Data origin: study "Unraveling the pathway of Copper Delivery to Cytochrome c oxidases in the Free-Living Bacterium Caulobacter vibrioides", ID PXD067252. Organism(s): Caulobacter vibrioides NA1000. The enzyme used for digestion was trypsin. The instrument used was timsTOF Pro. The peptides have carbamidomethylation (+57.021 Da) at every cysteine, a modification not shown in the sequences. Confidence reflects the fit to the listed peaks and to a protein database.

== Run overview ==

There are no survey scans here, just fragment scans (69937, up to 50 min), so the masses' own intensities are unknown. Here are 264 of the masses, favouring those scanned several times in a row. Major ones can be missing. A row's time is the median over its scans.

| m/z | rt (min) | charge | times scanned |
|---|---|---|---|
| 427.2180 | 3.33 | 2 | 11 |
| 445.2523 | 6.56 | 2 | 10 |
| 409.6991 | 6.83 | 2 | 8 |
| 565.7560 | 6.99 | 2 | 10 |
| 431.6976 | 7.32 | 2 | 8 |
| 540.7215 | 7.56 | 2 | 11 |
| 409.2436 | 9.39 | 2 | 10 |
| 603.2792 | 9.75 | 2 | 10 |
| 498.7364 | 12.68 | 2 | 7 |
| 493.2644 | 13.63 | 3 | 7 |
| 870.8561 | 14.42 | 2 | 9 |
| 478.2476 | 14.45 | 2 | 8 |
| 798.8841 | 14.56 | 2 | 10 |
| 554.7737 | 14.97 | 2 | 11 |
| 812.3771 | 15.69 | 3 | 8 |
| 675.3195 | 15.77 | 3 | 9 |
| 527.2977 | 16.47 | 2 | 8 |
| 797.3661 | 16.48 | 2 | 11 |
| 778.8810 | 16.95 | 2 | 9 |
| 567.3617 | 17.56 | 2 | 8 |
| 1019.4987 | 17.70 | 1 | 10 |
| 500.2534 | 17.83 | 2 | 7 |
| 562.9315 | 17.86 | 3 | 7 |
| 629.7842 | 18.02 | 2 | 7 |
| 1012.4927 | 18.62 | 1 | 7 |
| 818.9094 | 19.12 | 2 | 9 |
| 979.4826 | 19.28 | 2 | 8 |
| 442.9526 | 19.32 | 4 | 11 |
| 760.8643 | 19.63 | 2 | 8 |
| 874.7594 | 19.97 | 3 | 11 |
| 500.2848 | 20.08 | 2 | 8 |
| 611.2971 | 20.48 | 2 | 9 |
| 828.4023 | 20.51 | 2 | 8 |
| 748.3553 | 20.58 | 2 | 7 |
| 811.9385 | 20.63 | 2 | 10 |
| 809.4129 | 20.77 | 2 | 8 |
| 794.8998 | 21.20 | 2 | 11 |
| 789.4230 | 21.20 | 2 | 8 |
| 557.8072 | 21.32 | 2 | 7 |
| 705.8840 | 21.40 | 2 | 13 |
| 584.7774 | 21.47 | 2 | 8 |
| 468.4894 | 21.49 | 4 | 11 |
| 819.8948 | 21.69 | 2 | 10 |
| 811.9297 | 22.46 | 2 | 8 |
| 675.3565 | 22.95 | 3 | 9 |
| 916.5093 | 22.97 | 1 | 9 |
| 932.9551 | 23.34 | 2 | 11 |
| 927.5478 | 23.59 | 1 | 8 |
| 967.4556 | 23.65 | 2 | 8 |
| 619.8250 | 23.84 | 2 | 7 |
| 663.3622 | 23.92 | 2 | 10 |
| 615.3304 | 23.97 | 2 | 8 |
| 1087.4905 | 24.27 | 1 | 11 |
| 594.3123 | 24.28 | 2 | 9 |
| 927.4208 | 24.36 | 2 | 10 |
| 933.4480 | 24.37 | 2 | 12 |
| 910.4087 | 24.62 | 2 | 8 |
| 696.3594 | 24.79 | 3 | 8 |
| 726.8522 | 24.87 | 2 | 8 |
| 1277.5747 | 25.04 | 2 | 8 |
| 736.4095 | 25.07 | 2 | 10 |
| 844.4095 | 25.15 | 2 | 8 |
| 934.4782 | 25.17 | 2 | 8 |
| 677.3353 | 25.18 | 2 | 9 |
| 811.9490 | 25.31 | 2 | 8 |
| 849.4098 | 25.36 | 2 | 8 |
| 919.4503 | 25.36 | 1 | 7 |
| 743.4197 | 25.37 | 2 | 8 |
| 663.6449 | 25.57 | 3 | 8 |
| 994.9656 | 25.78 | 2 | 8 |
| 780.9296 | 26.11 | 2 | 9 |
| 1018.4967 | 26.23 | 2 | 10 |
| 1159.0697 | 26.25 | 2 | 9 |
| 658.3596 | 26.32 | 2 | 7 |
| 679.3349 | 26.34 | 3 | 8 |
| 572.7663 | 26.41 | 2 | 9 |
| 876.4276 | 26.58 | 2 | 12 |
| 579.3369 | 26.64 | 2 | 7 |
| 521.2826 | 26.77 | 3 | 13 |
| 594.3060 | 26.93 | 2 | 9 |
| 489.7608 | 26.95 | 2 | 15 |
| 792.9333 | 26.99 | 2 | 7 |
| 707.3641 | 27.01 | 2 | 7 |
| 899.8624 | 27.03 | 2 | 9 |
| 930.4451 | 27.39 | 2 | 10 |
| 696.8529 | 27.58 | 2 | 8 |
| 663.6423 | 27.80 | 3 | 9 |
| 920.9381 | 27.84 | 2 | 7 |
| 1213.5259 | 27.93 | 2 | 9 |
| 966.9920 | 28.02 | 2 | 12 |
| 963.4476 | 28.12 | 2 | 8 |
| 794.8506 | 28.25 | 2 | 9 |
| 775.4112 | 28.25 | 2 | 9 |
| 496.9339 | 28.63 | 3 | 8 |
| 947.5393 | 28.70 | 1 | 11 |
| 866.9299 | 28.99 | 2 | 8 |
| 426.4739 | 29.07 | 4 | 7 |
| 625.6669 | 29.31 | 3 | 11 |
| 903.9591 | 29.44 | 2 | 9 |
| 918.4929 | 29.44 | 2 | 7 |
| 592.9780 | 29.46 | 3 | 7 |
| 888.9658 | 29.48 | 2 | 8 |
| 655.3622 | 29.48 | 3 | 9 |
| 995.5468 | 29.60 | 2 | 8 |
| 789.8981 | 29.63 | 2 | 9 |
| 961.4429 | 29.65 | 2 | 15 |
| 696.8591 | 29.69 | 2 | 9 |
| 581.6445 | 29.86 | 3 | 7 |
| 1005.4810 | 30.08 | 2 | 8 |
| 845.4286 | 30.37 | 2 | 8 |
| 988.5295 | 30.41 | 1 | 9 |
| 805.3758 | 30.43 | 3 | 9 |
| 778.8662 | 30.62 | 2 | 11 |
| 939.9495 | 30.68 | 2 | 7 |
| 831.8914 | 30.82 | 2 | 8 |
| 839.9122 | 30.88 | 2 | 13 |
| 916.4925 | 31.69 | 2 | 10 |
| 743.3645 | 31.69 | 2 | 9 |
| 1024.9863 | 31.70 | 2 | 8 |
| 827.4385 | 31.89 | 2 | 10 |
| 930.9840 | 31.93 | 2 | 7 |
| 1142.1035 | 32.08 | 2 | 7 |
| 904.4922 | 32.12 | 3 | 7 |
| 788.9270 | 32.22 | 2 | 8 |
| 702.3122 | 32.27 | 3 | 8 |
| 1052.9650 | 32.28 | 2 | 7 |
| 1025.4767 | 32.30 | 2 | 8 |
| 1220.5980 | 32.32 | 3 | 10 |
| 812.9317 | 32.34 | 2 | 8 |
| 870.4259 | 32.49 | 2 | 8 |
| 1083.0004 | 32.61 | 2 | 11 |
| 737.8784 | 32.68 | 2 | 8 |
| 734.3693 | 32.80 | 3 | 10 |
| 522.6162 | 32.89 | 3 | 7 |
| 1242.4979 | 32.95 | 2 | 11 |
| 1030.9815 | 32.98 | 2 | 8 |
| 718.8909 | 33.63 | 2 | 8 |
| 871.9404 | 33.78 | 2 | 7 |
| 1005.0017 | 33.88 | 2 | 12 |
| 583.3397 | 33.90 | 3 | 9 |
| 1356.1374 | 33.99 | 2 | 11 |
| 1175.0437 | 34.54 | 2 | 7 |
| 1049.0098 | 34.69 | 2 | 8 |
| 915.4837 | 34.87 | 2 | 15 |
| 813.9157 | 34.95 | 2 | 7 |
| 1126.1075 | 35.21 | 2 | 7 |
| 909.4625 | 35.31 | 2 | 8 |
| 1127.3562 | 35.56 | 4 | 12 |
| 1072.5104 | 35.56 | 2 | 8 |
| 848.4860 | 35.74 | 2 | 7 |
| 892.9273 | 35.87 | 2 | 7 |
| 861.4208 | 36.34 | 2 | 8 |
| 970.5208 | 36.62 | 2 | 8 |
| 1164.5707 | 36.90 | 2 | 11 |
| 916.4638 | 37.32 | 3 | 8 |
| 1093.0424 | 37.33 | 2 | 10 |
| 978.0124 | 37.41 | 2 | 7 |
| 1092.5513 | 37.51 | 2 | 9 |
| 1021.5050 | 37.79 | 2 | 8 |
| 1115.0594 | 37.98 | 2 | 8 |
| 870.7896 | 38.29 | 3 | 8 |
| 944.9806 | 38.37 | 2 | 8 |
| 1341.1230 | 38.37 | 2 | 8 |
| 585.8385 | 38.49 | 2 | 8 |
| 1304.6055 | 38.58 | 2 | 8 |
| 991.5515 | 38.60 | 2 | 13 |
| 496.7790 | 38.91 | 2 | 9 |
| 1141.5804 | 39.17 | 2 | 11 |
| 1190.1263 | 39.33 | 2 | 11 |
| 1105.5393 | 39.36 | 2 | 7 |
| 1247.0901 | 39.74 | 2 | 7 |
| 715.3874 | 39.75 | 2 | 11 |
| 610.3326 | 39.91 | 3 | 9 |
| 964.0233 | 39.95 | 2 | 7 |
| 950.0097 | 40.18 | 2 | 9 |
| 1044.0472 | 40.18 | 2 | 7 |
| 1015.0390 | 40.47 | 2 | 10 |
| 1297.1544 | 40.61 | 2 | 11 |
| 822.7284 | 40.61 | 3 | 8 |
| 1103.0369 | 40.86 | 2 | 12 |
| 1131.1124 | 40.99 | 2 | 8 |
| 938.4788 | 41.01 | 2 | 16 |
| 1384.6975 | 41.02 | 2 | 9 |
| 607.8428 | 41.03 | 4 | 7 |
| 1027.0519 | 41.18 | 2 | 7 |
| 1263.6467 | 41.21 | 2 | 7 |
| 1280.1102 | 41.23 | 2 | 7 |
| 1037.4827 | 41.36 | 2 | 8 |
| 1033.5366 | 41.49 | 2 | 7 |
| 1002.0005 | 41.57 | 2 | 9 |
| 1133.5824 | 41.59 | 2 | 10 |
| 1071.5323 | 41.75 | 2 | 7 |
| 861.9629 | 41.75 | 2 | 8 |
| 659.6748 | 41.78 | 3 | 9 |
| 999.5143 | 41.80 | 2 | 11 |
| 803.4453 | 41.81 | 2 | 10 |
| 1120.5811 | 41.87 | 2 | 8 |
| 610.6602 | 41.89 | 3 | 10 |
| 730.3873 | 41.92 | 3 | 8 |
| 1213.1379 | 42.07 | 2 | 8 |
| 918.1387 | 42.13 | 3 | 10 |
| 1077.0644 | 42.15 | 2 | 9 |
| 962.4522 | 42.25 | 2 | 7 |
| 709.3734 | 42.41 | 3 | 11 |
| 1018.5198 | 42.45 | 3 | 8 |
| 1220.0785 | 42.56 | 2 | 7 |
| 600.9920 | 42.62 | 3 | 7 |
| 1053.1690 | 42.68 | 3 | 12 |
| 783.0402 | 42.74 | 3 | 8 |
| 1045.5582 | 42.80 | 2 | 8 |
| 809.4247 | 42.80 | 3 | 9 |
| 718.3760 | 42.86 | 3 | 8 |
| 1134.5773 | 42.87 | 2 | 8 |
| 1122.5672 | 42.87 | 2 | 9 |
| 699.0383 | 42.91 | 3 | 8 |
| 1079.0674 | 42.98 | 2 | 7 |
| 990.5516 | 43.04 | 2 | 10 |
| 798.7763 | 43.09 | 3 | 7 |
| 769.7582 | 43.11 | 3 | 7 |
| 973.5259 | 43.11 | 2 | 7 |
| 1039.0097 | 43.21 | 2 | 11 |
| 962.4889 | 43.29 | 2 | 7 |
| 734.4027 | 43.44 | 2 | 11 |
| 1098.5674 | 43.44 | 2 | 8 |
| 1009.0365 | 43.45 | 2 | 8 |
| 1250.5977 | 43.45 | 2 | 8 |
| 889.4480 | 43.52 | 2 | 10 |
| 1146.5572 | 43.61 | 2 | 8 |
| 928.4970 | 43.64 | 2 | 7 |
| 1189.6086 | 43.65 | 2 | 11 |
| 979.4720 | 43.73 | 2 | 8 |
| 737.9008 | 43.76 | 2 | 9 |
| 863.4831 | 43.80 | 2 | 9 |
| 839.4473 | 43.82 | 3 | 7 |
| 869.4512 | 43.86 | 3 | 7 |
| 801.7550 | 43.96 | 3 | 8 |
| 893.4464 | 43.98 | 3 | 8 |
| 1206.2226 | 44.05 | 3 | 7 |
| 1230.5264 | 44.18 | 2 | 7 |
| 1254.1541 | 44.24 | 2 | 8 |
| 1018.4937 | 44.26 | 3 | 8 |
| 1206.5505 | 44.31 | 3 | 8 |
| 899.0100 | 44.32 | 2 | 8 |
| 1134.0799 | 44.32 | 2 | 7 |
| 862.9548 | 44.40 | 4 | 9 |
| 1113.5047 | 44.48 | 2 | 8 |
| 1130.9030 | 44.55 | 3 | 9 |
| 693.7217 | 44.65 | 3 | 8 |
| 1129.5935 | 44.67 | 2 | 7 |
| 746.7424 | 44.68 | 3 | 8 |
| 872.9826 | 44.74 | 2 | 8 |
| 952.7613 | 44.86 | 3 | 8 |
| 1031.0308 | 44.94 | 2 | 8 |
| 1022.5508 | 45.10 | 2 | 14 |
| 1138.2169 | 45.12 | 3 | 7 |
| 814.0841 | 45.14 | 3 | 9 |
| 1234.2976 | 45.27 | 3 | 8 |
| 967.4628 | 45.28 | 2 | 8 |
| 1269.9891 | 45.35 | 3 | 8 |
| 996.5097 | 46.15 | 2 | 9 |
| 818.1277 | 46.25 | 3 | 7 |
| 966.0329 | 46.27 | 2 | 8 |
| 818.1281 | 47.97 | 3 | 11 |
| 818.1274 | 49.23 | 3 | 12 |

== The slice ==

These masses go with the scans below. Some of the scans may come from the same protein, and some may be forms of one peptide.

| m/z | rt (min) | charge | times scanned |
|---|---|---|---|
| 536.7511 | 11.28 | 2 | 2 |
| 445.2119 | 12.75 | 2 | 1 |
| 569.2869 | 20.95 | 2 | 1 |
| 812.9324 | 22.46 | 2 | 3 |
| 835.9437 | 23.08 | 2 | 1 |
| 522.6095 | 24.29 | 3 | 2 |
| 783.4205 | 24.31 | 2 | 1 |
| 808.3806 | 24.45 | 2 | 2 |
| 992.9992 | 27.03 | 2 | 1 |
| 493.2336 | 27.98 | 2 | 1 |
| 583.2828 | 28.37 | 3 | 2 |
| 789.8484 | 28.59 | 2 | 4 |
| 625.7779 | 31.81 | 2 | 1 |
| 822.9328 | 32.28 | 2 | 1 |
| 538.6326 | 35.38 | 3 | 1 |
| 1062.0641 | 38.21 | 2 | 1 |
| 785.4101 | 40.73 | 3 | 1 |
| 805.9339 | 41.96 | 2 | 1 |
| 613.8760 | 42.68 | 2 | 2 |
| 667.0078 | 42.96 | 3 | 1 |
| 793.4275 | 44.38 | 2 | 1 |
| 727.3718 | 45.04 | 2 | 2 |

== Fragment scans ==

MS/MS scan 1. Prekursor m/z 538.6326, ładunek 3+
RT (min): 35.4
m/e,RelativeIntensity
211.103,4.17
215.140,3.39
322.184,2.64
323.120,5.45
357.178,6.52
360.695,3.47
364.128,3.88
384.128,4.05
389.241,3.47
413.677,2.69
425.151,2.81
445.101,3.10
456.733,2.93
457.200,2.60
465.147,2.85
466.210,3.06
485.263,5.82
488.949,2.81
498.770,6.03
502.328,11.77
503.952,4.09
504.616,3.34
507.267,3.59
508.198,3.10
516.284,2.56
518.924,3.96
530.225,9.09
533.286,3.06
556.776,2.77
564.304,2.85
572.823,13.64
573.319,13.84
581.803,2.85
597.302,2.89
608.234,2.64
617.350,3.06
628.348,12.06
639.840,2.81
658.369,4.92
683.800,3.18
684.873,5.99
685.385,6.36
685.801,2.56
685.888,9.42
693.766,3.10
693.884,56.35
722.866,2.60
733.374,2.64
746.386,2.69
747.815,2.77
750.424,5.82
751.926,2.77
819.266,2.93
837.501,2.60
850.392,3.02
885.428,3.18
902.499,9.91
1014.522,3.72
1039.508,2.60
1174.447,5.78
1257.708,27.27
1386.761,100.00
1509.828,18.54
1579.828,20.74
Leading candidate: NIEIIEREDLITR
Chance of being right: 99%
Source protein: Acetyl ornithine aminotransferase (CCNA_03233, A0A0H3CBV1)
What each peak is:
ion	m/z
internal IT	215.140
b3	357.178
internal EIIE	485.263
y4	502.328
y8-H2O++	507.267
y8++	516.284
b9++	556.776
y9-NH3++	564.304
y9++	572.823
y5	617.350
y11-H2O++	684.873
y11++	693.884
y12++	750.424
y7	902.499
y8-NH3	1014.522
y10	1257.708
y11	1386.761

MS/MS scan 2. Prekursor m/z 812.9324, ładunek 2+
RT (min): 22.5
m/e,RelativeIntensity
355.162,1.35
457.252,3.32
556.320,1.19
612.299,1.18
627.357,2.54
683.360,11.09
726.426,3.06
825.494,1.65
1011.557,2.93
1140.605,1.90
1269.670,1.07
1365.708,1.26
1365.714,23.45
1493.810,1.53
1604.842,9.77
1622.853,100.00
Leading candidate: unknown
A peptide near this m/z would explain some peaks: EKPQEGEVVAVGPGAR, charge 2, m/z 811.93; its peaks: y5 457.252, y6 556.320, b5 612.299, y7 627.357, y8 726.426, y9 825.494, y11 1011.557, y12 1140.605, y14 1365.714, y15 1493.810

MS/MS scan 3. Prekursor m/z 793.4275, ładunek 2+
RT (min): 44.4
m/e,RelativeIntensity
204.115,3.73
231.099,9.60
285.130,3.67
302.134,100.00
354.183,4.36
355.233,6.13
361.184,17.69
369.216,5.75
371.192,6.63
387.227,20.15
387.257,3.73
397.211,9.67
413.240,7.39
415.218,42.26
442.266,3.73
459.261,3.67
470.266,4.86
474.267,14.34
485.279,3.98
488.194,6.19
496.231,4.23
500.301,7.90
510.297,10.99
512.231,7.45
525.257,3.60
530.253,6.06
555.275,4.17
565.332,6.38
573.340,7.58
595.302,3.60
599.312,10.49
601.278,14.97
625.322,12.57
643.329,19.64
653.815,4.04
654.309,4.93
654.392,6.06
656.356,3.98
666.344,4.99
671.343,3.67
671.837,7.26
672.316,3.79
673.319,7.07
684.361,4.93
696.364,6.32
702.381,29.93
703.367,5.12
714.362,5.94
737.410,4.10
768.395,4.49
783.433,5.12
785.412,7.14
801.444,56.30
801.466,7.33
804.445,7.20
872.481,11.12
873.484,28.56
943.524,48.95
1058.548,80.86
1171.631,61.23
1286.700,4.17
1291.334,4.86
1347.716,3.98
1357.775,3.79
Leading candidate: TEAILDAAVEVIGER
Chance of being right: 99%
Source protein: TetR-family transcriptional regulator (CCNA_03832, A0A0H3CE71)
What each peak is:
ion	m/z
b2	231.099
b3	302.134
y3	361.184
internal LDAA	371.192
a4	387.227
b4-H2O	397.211
internal AILD	413.240
b4	415.218
y4	474.267
b5-H2O	510.297
y5	573.340
b6-H2O	625.322
b6	643.329
y6-H2O	684.361
b7-H2O	696.364
y6	702.381
b7	714.362
y7-H2O	783.433
b8	785.412
y7	801.444
y8	872.481
y9	943.524
y10	1058.548
y11	1171.631

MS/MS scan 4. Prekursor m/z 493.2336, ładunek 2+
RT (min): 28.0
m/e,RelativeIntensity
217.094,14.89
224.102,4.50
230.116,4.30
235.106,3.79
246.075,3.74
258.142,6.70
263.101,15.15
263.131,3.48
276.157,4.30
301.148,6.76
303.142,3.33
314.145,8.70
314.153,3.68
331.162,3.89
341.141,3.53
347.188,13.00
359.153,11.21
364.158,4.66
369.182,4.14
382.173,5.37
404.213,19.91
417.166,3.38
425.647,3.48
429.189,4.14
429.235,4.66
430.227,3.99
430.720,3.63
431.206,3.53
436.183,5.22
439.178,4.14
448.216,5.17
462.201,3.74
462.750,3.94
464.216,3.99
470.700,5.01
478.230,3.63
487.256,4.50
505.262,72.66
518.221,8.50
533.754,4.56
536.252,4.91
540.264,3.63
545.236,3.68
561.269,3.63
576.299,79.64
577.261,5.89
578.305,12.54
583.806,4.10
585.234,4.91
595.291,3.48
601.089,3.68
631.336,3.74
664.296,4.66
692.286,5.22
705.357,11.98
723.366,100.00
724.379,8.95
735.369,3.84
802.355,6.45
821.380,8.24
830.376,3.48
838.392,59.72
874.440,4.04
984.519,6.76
Leading candidate: FDFATGAEK
Chance of being right: 99%
Source protein: N5-carboxyaminoimidazole ribonucleotide mutase (purE, A0A0H3CC72)
What each peak is:
ion	m/z
a2	235.106
y2-H2O	258.142
b2	263.101
y2	276.157
internal ATGA	301.148
y3	347.188
internal TGAE	359.153
a3	382.173
y4	404.213
y5-H2O	487.256
y5	505.262
y6	576.299
y7-H2O	705.357
y7	723.366
y8	838.392

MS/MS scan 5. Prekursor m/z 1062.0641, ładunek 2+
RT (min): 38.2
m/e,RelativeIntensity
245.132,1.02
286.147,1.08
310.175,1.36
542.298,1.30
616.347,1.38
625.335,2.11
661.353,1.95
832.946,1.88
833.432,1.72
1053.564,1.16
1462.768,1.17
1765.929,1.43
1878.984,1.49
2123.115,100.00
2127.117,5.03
Leading candidate: MLITTTPFIEGRPVQEYK
Chance of being right: 90%
Source protein: UPF0145 protein CCNA_02462 (CCNA_02462, B8GZD8)
What each peak is:
ion	m/z
b2	245.132
y2	310.175
b5-H2O	542.298
b6	661.353
y14++	832.946
p-NH3++	1053.564
y12	1462.768
y15	1765.929
y16	1878.984
p	2123.115

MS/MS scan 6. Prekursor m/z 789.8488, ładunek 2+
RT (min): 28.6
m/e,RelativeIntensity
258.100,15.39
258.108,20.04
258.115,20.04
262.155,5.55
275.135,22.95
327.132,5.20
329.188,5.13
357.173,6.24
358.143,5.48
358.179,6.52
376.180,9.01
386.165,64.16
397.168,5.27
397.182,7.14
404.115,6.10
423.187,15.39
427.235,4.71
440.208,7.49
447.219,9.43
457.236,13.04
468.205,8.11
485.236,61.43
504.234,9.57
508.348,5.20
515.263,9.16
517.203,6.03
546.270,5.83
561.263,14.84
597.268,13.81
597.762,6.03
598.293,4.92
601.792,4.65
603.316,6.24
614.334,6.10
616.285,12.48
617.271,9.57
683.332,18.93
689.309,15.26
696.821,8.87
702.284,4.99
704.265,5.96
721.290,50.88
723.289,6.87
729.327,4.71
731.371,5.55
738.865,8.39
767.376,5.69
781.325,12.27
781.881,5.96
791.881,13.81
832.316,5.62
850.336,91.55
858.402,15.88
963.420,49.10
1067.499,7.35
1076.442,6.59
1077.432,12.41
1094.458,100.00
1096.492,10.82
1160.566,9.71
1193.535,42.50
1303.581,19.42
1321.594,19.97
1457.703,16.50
Leading candidate: DAAQVMLECNADGGK
Chance of being right: 99%
Source protein: Uncharacterized protein (CCNA_01186, A0A0H3C8V0)
What each peak is:
ion	m/z
b3	258.108
y4	376.180
b4	386.165
y5	447.219
b5-NH3	468.205
b5	485.236
y6	561.263
y11++	597.268
y13++	696.821
y7-NH3	704.265
y7	721.290
p-NH3++	781.325
y8-H2O	832.316
y8	850.336
b8	858.402
y9	963.420
y10-H2O	1076.442
y10-NH3	1077.432
y10	1094.458
y11	1193.535
y12-H2O	1303.581
y12	1321.594

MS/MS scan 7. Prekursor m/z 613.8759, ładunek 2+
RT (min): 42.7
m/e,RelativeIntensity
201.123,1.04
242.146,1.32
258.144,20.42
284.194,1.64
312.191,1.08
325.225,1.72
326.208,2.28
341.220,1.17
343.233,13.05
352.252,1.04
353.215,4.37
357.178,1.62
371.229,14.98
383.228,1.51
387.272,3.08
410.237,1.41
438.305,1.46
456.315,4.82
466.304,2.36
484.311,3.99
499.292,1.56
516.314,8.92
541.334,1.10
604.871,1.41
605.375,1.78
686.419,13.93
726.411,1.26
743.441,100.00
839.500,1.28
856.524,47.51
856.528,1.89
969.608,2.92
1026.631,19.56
Leading candidate: SLGLIGAVEIVR
Chance of being right: 99%
Source protein: Acetyl ornithine aminotransferase (CCNA_03233, A0A0H3CBV1)
What each peak is:
ion	m/z
b2	201.123
b3	258.144
internal GLIG	341.220
a4	343.233
b4-H2O	353.215
internal GAVE	357.178
b4	371.229
y3	387.272
a5	456.315
b5-H2O	466.304
b5	484.311
y4-NH3	499.292
y4	516.314
b6	541.334
p-H2O++	604.871
p-H2O++ 13C	605.375
y6	686.419
y7-NH3	726.411
y7	743.441
y8-NH3	839.500
y8	856.524
y9	969.608
y10	1026.631

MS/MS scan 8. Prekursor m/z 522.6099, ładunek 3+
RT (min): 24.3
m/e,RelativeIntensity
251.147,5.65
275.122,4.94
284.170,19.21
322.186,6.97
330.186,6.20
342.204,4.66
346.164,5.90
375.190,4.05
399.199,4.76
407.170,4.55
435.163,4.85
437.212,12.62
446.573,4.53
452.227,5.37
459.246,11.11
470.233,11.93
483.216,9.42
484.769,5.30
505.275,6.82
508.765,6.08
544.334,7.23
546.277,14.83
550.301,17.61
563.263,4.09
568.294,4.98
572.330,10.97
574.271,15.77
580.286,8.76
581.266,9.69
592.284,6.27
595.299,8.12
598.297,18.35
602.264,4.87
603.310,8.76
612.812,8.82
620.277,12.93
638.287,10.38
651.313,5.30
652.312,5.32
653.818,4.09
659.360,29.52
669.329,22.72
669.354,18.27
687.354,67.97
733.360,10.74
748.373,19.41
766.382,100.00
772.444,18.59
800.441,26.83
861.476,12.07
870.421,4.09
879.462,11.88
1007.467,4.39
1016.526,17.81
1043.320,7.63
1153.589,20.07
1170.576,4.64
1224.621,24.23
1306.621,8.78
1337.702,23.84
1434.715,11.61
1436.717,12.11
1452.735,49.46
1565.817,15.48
Leading candidate: LDLAHHLPAQADHK
Chance of being right: 99%
Source protein: Acetyl ornithine aminotransferase (CCNA_03233, A0A0H3CBV1)
What each peak is:
ion	m/z
internal HH	275.122
y2	284.170
internal LAH	322.186
b3	342.204
internal AHH	346.164
y3	399.199
internal DLAH	437.212
y12+++	446.573
y4-H2O	452.227
internal LAHH	459.246
y4	470.233
internal PAQAD	483.216
b9++	484.769
y9++	508.765
b5	550.301
y10-H2O++	568.294
y5-H2O	580.286
y5-NH3	581.266
y5	598.297
y11++	612.812
internal PAQADH	620.277
y6-H2O	651.313
y6-NH3	652.312
a6	659.360
y6	669.329
y12++	669.354
b6	687.354
y7-H2O	748.373
y7	766.382
a7	772.444
b7	800.441
y8	879.462
y9	1016.526
y10	1153.589
y11	1224.621
y12	1337.702
y13-H2O	1434.715
y13	1452.735
p	1565.817

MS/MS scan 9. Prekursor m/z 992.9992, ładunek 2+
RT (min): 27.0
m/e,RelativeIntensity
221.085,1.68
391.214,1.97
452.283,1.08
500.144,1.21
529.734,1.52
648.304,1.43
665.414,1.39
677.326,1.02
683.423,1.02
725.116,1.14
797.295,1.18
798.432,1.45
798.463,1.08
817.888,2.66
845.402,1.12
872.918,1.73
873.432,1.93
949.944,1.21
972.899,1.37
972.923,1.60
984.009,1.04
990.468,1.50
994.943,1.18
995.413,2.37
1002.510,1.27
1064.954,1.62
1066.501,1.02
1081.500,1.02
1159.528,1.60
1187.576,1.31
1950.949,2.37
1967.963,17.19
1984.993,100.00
Leading candidate: QLKAELDGDVAAPTGEQSR
Chance of being right: 60%
Source protein: ATP phosphoribosyltransferase regulatory subunit (CCNA_03627, A0A0H3CDV1), if the peptide is right
What each peak is:
ion	m/z
y6	677.326
b7	798.432
y8	845.402
p-H2O++	984.009
y12	1187.576
p	1984.993

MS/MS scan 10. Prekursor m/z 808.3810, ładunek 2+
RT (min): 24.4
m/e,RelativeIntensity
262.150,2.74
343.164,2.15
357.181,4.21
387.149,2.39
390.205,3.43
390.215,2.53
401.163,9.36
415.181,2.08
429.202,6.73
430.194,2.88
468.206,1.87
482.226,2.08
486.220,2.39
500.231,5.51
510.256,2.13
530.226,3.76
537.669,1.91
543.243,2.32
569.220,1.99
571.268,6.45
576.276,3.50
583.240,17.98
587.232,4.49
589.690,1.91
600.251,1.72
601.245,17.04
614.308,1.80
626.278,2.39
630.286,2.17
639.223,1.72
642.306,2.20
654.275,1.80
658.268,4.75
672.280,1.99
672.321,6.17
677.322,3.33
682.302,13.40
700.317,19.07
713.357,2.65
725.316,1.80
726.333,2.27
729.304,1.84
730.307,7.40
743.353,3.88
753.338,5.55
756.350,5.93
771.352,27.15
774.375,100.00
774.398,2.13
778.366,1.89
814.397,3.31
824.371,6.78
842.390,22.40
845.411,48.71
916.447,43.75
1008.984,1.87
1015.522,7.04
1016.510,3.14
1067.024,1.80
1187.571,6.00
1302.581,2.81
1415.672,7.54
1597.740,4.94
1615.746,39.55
Leading candidate: AELDGDVAAPTGEQSR
Chance of being right: 99%
Source protein: ATP phosphoribosyltransferase regulatory subunit (CCNA_03627, A0A0H3CDV1)
What each peak is:
ion	m/z
y2	262.150
internal GDVA	343.164
internal DGDV	387.149
y3	390.205
internal ELDG	415.181
b4	429.202
b5-H2O	468.206
b5	486.220
y5	576.276
b6-H2O	583.240
b6	601.245
a7	672.321
y6	677.322
b7-H2O	682.302
b7	700.317
a8	743.353
b8-H2O	753.338
b8	771.352
y7	774.375
a9	814.397
b9-H2O	824.371
b9	842.390
y8	845.411
y9	916.447
y10	1015.522
y12	1187.571
y13	1302.581
y14	1415.672
p	1615.746

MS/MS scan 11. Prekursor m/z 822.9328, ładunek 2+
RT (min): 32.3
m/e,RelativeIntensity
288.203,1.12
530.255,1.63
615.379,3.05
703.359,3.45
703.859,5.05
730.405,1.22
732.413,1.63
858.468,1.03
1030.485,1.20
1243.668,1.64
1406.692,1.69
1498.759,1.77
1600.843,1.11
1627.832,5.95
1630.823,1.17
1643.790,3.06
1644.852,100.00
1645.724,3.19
Leading candidate: KGDTSGQLQDVVELR
Chance of being right: 90%
Source protein: Phosphoribosyl-AMP cyclohydrolase (hisI, B8GZS0)
What each peak is:
ion	m/z
y2	288.203
y5	615.379
y6	730.405
y7	858.468
b10	1030.485
y11	1243.668
y14-H2O	1498.759
p	1644.852

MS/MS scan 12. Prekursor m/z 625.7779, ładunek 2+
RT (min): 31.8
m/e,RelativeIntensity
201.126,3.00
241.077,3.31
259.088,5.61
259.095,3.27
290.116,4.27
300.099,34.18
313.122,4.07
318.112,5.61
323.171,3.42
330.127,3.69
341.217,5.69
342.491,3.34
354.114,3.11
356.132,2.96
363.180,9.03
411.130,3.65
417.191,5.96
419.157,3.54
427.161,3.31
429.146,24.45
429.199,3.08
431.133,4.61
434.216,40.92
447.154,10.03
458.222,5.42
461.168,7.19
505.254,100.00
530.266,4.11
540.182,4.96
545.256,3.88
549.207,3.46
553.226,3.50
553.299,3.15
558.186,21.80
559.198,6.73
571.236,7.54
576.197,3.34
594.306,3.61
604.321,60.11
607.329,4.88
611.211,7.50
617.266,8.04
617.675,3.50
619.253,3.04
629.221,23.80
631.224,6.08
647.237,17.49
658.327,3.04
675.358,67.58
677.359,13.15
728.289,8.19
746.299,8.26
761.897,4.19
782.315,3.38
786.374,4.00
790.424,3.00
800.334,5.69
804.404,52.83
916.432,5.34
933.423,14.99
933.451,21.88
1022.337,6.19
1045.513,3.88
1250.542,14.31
Leading candidate: EGMEEAVAAMGR
Chance of being right: 99%
Source protein: D-xylose 1-dehydrogenase (CCNA_03491, A0A0H3CF30)
What each peak is:
ion	m/z
a3	290.116
b3-H2O	300.099
b3	318.112
internal EEA	330.127
y3	363.180
y4-NH3	417.191
a4	419.157
b4-H2O	429.146
internal EEAV	429.199
y4	434.216
b4	447.154
y9-H2O++	458.222
internal MEEA	461.168
y5	505.254
b5-H2O	558.186
b5	576.197
y6	604.321
p-NH3++	617.266
b6-H2O	629.221
b6	647.237
y7-NH3	658.327
y7	675.358
b7-H2O	728.289
b7	746.299
y8	804.404
y9-NH3	916.432
y9	933.451
p	1250.542

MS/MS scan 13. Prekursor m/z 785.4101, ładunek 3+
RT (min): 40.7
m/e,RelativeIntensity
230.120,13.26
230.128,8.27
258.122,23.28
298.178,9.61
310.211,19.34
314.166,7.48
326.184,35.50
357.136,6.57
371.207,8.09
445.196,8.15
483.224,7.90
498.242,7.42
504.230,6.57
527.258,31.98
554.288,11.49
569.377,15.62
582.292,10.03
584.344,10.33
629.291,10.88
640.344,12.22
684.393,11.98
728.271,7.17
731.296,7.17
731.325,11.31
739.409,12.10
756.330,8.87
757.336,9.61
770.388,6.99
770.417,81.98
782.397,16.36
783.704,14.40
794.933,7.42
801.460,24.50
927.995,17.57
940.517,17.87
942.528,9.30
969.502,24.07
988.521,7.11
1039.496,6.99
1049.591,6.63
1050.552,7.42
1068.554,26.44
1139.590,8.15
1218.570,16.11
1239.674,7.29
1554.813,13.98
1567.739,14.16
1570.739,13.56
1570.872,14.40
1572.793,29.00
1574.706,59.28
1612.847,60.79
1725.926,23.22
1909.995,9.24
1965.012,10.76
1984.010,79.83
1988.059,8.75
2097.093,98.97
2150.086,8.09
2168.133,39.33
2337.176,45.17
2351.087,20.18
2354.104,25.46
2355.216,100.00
Leading candidate: WALEELGRPYAVETVLHQDK
Chance of being right: 99%
Source protein: Glutathione S-transferase (CCNA_02995, A0A0H3CDM5)
What each peak is:
ion	m/z
a2	230.128
b2	258.122
b3	371.207
y4	527.258
b5	629.291
y5	640.344
y6	739.409
y16++	927.995
y8	969.502
y9-H2O	1050.552
y9	1068.554
y10	1139.590
y14	1612.847
y15	1725.926
b17	1965.012
y17	1984.010
y18	2097.093
y19-H2O	2150.086
y19	2168.133
Likely also present: LTLVAEGLPLAQADR, charge 2, m/z 783.94; its peaks: b7 684.393, y7 770.417, y9 940.517, y12 1239.674

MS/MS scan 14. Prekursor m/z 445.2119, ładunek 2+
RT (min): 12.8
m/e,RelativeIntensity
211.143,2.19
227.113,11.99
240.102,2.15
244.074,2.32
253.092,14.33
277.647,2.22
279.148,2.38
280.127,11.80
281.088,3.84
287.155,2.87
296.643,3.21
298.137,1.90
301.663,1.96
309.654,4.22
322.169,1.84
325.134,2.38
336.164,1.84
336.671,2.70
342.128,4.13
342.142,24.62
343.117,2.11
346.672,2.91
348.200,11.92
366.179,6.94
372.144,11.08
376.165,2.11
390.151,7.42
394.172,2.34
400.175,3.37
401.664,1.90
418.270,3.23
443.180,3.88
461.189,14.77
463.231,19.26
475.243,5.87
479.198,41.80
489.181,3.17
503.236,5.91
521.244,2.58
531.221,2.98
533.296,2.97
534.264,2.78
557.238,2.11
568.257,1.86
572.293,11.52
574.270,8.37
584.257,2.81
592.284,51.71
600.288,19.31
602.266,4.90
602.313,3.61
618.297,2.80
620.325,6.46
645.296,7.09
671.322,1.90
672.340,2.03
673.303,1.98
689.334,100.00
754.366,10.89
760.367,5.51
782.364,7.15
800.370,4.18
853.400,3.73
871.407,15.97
Leading candidate: EAPLHDHA
Chance of being right: 99%
Source protein: Phosphoribosyl-AMP cyclohydrolase (hisI, B8GZS0)
What each peak is:
ion	m/z
internal PL	211.143
y2	227.113
y4++	240.102
internal HD	253.092
b3-H2O	280.127
y5++	296.643
b3	298.137
y6-H2O++	336.164
y3	342.142
internal PLH	348.200
internal LHD	366.179
internal HDH	390.151
y4-H2O	461.189
internal PLHD	463.231
y4	479.198
internal LHDH	503.236
y5-H2O	574.270
y5	592.284
internal PLHDH	600.288
b6-H2O	645.296
y6-H2O	671.322
y6	689.334
y7	760.367
b7-H2O	782.364
b7	800.370

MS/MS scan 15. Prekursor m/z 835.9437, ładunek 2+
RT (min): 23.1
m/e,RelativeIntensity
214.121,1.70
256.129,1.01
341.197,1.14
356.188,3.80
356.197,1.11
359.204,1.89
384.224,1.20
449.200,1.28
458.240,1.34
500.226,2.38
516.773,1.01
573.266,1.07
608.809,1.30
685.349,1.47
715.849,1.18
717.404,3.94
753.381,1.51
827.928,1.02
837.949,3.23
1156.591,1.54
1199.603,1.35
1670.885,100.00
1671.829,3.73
Leading candidate: VNAVAPSTVDTEGVRR
Chance of being right: 90%
Source protein: D-xylose 1-dehydrogenase (CCNA_01885, A0A0H3CAJ4)
What each peak is:
ion	m/z
b2	214.121
b4	384.224
y9++	516.773
y11++	608.809
y13-NH3++	685.349
y6	717.404
y11-NH3	1199.603
p	1670.885

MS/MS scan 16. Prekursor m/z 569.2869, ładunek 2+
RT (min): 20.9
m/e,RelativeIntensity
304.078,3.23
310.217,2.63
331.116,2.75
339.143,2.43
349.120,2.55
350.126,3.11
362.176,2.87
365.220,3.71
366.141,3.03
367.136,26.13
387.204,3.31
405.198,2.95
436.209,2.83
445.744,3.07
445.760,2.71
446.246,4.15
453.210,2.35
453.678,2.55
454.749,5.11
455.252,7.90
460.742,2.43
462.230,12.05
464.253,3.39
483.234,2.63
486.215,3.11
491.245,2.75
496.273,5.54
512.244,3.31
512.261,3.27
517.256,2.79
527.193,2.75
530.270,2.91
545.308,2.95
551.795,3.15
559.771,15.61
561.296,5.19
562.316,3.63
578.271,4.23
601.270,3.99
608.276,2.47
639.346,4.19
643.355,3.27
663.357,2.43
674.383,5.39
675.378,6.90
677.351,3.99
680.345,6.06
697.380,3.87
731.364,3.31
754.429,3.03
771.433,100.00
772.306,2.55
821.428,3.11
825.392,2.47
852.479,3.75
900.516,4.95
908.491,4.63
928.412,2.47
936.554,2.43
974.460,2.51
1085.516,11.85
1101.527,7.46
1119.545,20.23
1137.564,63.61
Leading candidate: NDHPLVGETR
Chance of being right: 99%
Source protein: Acetyl ornithine aminotransferase (CCNA_03233, A0A0H3CBV1)
What each peak is:
ion	m/z
a3	339.143
b3-H2O	349.120
b3	367.136
y3-H2O	387.204
y8-H2O++	445.744
y8++	454.749
y4	462.230
internal PLVGE	496.273
y9++	512.261
y5	561.296
y6	674.383
y7	771.433
y8	908.491
p	1137.564

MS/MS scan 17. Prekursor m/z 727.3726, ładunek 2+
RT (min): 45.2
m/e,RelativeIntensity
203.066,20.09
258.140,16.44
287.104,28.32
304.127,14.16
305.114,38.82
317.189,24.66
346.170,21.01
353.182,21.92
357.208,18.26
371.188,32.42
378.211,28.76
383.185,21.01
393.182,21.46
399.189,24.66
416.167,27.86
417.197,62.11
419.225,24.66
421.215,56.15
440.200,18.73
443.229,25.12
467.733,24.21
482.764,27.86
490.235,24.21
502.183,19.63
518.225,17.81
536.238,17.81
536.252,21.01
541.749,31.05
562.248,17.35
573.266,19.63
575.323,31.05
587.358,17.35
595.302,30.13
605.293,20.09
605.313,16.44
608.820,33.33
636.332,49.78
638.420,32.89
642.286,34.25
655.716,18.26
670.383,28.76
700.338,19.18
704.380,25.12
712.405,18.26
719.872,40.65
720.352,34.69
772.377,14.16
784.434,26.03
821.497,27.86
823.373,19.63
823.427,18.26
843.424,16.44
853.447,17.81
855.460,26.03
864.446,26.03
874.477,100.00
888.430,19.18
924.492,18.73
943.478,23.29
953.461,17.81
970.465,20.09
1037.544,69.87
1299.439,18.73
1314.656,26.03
Leading candidate: SDTLYGLVGLMER
Chance of being right: 90%
Source protein: Lysophospholipase (CCNA_02165, A0A0H3C8D3)
What each peak is:
ion	m/z
b2	203.066
b4-H2O	399.189
b4	417.197
b5-H2O	562.248
y5	605.313
y6	704.380
y8	874.477
b9-H2O	888.430
y9	1037.544

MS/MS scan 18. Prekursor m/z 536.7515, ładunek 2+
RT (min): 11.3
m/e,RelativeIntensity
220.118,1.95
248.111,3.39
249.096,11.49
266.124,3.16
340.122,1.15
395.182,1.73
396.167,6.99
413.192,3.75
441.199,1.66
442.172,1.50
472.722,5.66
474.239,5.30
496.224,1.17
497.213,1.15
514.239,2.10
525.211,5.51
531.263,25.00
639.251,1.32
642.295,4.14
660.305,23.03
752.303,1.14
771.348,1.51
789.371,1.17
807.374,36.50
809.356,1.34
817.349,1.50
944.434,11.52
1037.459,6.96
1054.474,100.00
Leading candidate: QHFEGGGGAGR
Chance of being right: 99%
Source protein: ATP phosphoribosyltransferase regulatory subunit (CCNA_03627, A0A0H3CDV1)
What each peak is:
ion	m/z
b2-H2O	248.111
b2-NH3	249.096
b2	266.124
b3-H2O	395.182
b3-NH3	396.167
b3	413.192
y10++	472.722
y6	474.239
y7-NH3	514.239
b4-NH3	525.211
y7	531.263
b6-NH3	639.251
y8-H2O	642.295
y8	660.305
b8-H2O	752.303
y9-H2O	789.371
y9	807.374
y10	944.434

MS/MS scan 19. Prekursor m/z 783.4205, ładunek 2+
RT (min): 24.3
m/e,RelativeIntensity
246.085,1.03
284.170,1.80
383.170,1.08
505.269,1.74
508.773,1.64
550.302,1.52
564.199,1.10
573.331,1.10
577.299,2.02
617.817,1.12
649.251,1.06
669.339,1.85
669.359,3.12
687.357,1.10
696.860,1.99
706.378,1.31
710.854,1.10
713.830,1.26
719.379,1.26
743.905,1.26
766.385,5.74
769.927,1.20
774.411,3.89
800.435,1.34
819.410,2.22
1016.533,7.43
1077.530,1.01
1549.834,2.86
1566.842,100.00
The same neutral mass as scan 8, in a different charge state and at about the same time. Recurring here: that scan's b6, b7, y2, y6, y7, y9, y9++ and y12++.
Leading candidate: LDLAHHLPAQADHK
Chance of being right: 90%
Source protein: Acetyl ornithine aminotransferase (CCNA_03233, A0A0H3CBV1)
What each peak is:
ion	m/z
y2	284.170
y9++	508.773
b5	550.302
y10++	577.299
y6	669.339
y12++	669.359
b6	687.357
y7	766.385
p-H2O++	774.411
b7	800.435
y9	1016.533

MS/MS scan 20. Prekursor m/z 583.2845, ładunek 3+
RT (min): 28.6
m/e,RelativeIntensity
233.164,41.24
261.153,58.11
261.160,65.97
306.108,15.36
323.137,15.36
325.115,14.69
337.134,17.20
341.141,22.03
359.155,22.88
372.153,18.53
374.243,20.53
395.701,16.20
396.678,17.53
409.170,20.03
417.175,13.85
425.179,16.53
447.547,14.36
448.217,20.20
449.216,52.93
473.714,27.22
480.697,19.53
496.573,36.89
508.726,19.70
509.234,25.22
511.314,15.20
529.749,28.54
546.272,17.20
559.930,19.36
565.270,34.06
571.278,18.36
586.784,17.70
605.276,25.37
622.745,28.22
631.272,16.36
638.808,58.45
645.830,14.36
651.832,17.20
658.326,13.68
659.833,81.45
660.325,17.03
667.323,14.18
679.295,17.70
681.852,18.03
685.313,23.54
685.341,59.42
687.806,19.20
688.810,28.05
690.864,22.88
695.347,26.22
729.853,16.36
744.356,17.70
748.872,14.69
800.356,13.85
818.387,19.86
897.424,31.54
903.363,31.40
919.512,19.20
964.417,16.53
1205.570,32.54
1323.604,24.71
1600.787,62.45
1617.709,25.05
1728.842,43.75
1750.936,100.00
Leading candidate: not identified

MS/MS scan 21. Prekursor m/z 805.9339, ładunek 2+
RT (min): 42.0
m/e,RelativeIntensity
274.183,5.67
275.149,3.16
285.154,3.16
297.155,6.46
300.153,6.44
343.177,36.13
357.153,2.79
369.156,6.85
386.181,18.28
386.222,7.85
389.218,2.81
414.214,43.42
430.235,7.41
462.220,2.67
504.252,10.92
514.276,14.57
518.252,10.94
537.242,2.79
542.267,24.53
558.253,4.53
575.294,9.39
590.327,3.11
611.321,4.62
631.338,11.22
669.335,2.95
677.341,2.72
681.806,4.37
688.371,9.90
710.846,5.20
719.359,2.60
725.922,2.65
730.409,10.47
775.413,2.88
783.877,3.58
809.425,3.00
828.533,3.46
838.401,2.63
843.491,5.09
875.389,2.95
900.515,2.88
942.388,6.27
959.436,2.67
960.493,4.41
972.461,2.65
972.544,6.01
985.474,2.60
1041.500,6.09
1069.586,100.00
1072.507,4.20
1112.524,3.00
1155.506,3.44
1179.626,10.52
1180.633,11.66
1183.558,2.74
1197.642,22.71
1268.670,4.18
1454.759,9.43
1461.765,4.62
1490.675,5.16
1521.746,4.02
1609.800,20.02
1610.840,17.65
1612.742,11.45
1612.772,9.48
Leading candidate: GVWAQPELVIEDVR
Chance of being right: 99%
Source protein: Lysophospholipase (CCNA_02165, A0A0H3C8D3)
What each peak is:
ion	m/z
y2	274.183
internal AQP	297.155
b3	343.177
internal WAQ	386.181
y3	389.218
b4	414.214
a5	514.276
y4	518.252
b5	542.267
y10-H2O++	590.327
y5	631.338
y12-NH3++	719.359
y6	730.409
y7	843.491
y8	972.544
y9	1069.586
y10-H2O	1179.626
y10-NH3	1180.633
y10	1197.642
y11	1268.670
y12	1454.759
p	1610.840

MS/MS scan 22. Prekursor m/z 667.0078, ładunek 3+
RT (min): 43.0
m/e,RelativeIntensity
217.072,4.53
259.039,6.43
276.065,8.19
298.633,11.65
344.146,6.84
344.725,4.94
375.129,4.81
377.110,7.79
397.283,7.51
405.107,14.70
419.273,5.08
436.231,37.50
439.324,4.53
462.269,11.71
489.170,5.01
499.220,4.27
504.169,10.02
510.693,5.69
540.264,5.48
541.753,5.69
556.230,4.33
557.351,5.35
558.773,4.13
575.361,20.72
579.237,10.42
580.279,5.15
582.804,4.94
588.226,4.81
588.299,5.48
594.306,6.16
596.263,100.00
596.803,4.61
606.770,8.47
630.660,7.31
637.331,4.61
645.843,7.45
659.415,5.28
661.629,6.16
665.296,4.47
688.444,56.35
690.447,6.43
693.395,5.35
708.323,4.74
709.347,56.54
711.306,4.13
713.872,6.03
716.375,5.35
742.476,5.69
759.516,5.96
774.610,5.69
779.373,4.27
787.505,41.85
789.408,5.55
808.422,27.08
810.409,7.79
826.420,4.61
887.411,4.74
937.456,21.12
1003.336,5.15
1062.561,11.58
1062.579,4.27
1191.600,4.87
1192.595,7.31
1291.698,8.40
Leading candidate: KYGILLVCDEVICGFGR
Chance of being right: 99%
Source protein: Acetyl ornithine aminotransferase (CCNA_03233, A0A0H3CBV1)
What each peak is:
ion	m/z
internal CD	276.065
y5++	298.633
internal DEV	344.146
b6++	344.725
internal GILL	397.283
internal CDE	405.107
y4	436.231
b4	462.269
b5-H2O	557.351
b5	575.361
y5-NH3	579.237
y5	596.263
y10++	606.770
b11-NH3++	637.331
b11++	645.843
b6	688.444
y6	709.347
a7	759.516
b7	787.505
y7	808.422
y8	937.456
b9	1062.561
b10	1191.600

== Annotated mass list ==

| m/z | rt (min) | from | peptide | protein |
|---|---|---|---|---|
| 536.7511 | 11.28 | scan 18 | QHFEGGGGAGR | ATP phosphoribosyltransferase regulatory subunit (A0A0H3CDV1) |
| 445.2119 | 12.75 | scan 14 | EAPLHDHA | hisI |
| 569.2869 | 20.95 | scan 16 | NDHPLVGETR | Acetyl ornithine aminotransferase (A0A0H3CBV1) |
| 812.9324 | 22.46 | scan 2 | unlabelled | - |
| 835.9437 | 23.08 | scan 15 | VNAVAPSTVDTEGVRR | D-xylose 1-dehydrogenase (A0A0H3CAJ4) |
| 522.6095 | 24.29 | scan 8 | LDLAHHLPAQADHK | Acetyl ornithine aminotransferase (A0A0H3CBV1) |
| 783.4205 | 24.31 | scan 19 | LDLAHHLPAQADHK | Acetyl ornithine aminotransferase (A0A0H3CBV1) |
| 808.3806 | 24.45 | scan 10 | AELDGDVAAPTGEQSR | ATP phosphoribosyltransferase regulatory subunit (A0A0H3CDV1) |
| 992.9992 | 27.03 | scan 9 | QLKAELDGDVAAPTGEQSR (uncertain) | ATP phosphoribosyltransferase regulatory subunit (A0A0H3CDV1), if the peptide is right |
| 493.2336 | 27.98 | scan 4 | FDFATGAEK | purE |
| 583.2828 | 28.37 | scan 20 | unlabelled | - |
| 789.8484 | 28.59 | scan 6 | DAAQVMLECNADGGK | Uncharacterized protein (A0A0H3C8V0) |
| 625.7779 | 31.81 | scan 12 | EGMEEAVAAMGR | D-xylose 1-dehydrogenase (A0A0H3CF30) |
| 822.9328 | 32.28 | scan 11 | KGDTSGQLQDVVELR | hisI |
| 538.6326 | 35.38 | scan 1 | NIEIIEREDLITR | Acetyl ornithine aminotransferase (A0A0H3CBV1) |
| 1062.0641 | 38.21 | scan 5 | MLITTTPFIEGRPVQEYK | CCNA_02462 |
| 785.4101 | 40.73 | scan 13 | WALEELGRPYAVETVLHQDK | Glutathione S-transferase (A0A0H3CDM5) |
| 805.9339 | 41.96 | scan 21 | GVWAQPELVIEDVR | Lysophospholipase (A0A0H3C8D3) |
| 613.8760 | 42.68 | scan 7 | SLGLIGAVEIVR | Acetyl ornithine aminotransferase (A0A0H3CBV1) |
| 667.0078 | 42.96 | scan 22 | KYGILLVCDEVICGFGR | Acetyl ornithine aminotransferase (A0A0H3CBV1) |
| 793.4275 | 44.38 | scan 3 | TEAILDAAVEVIGER | TetR-family transcriptional regulator (A0A0H3CE71) |
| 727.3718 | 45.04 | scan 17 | SDTLYGLVGLMER | Lysophospholipase (A0A0H3C8D3) |

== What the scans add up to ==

- Scans 1, 7, 8, 16, 19 and 22: 5 peptides of Acetyl ornithine aminotransferase (CCNA_03233, A0A0H3CBV1). These scans cover residues 16-29, 255-271, 340-352 and 369-390 of its 467 residues.
- Scans 10 and 18: 2 peptides of ATP phosphoribosyltransferase regulatory subunit (CCNA_03627, A0A0H3CDV1). These scans cover residues 84-94 and 190-205 of its 386 residues. Scan 9 may belong here too.
- Scans 11 and 14: 2 peptides of Phosphoribosyl-AMP cyclohydrolase (hisI, B8GZS0). These scans cover residues 76-90 and 132-139 of its 139 residues.
- Scans 17 and 21: 2 peptides of Lysophospholipase (CCNA_02165, A0A0H3C8D3). These scans cover residues 107-120 and 229-241 of its 352 residues.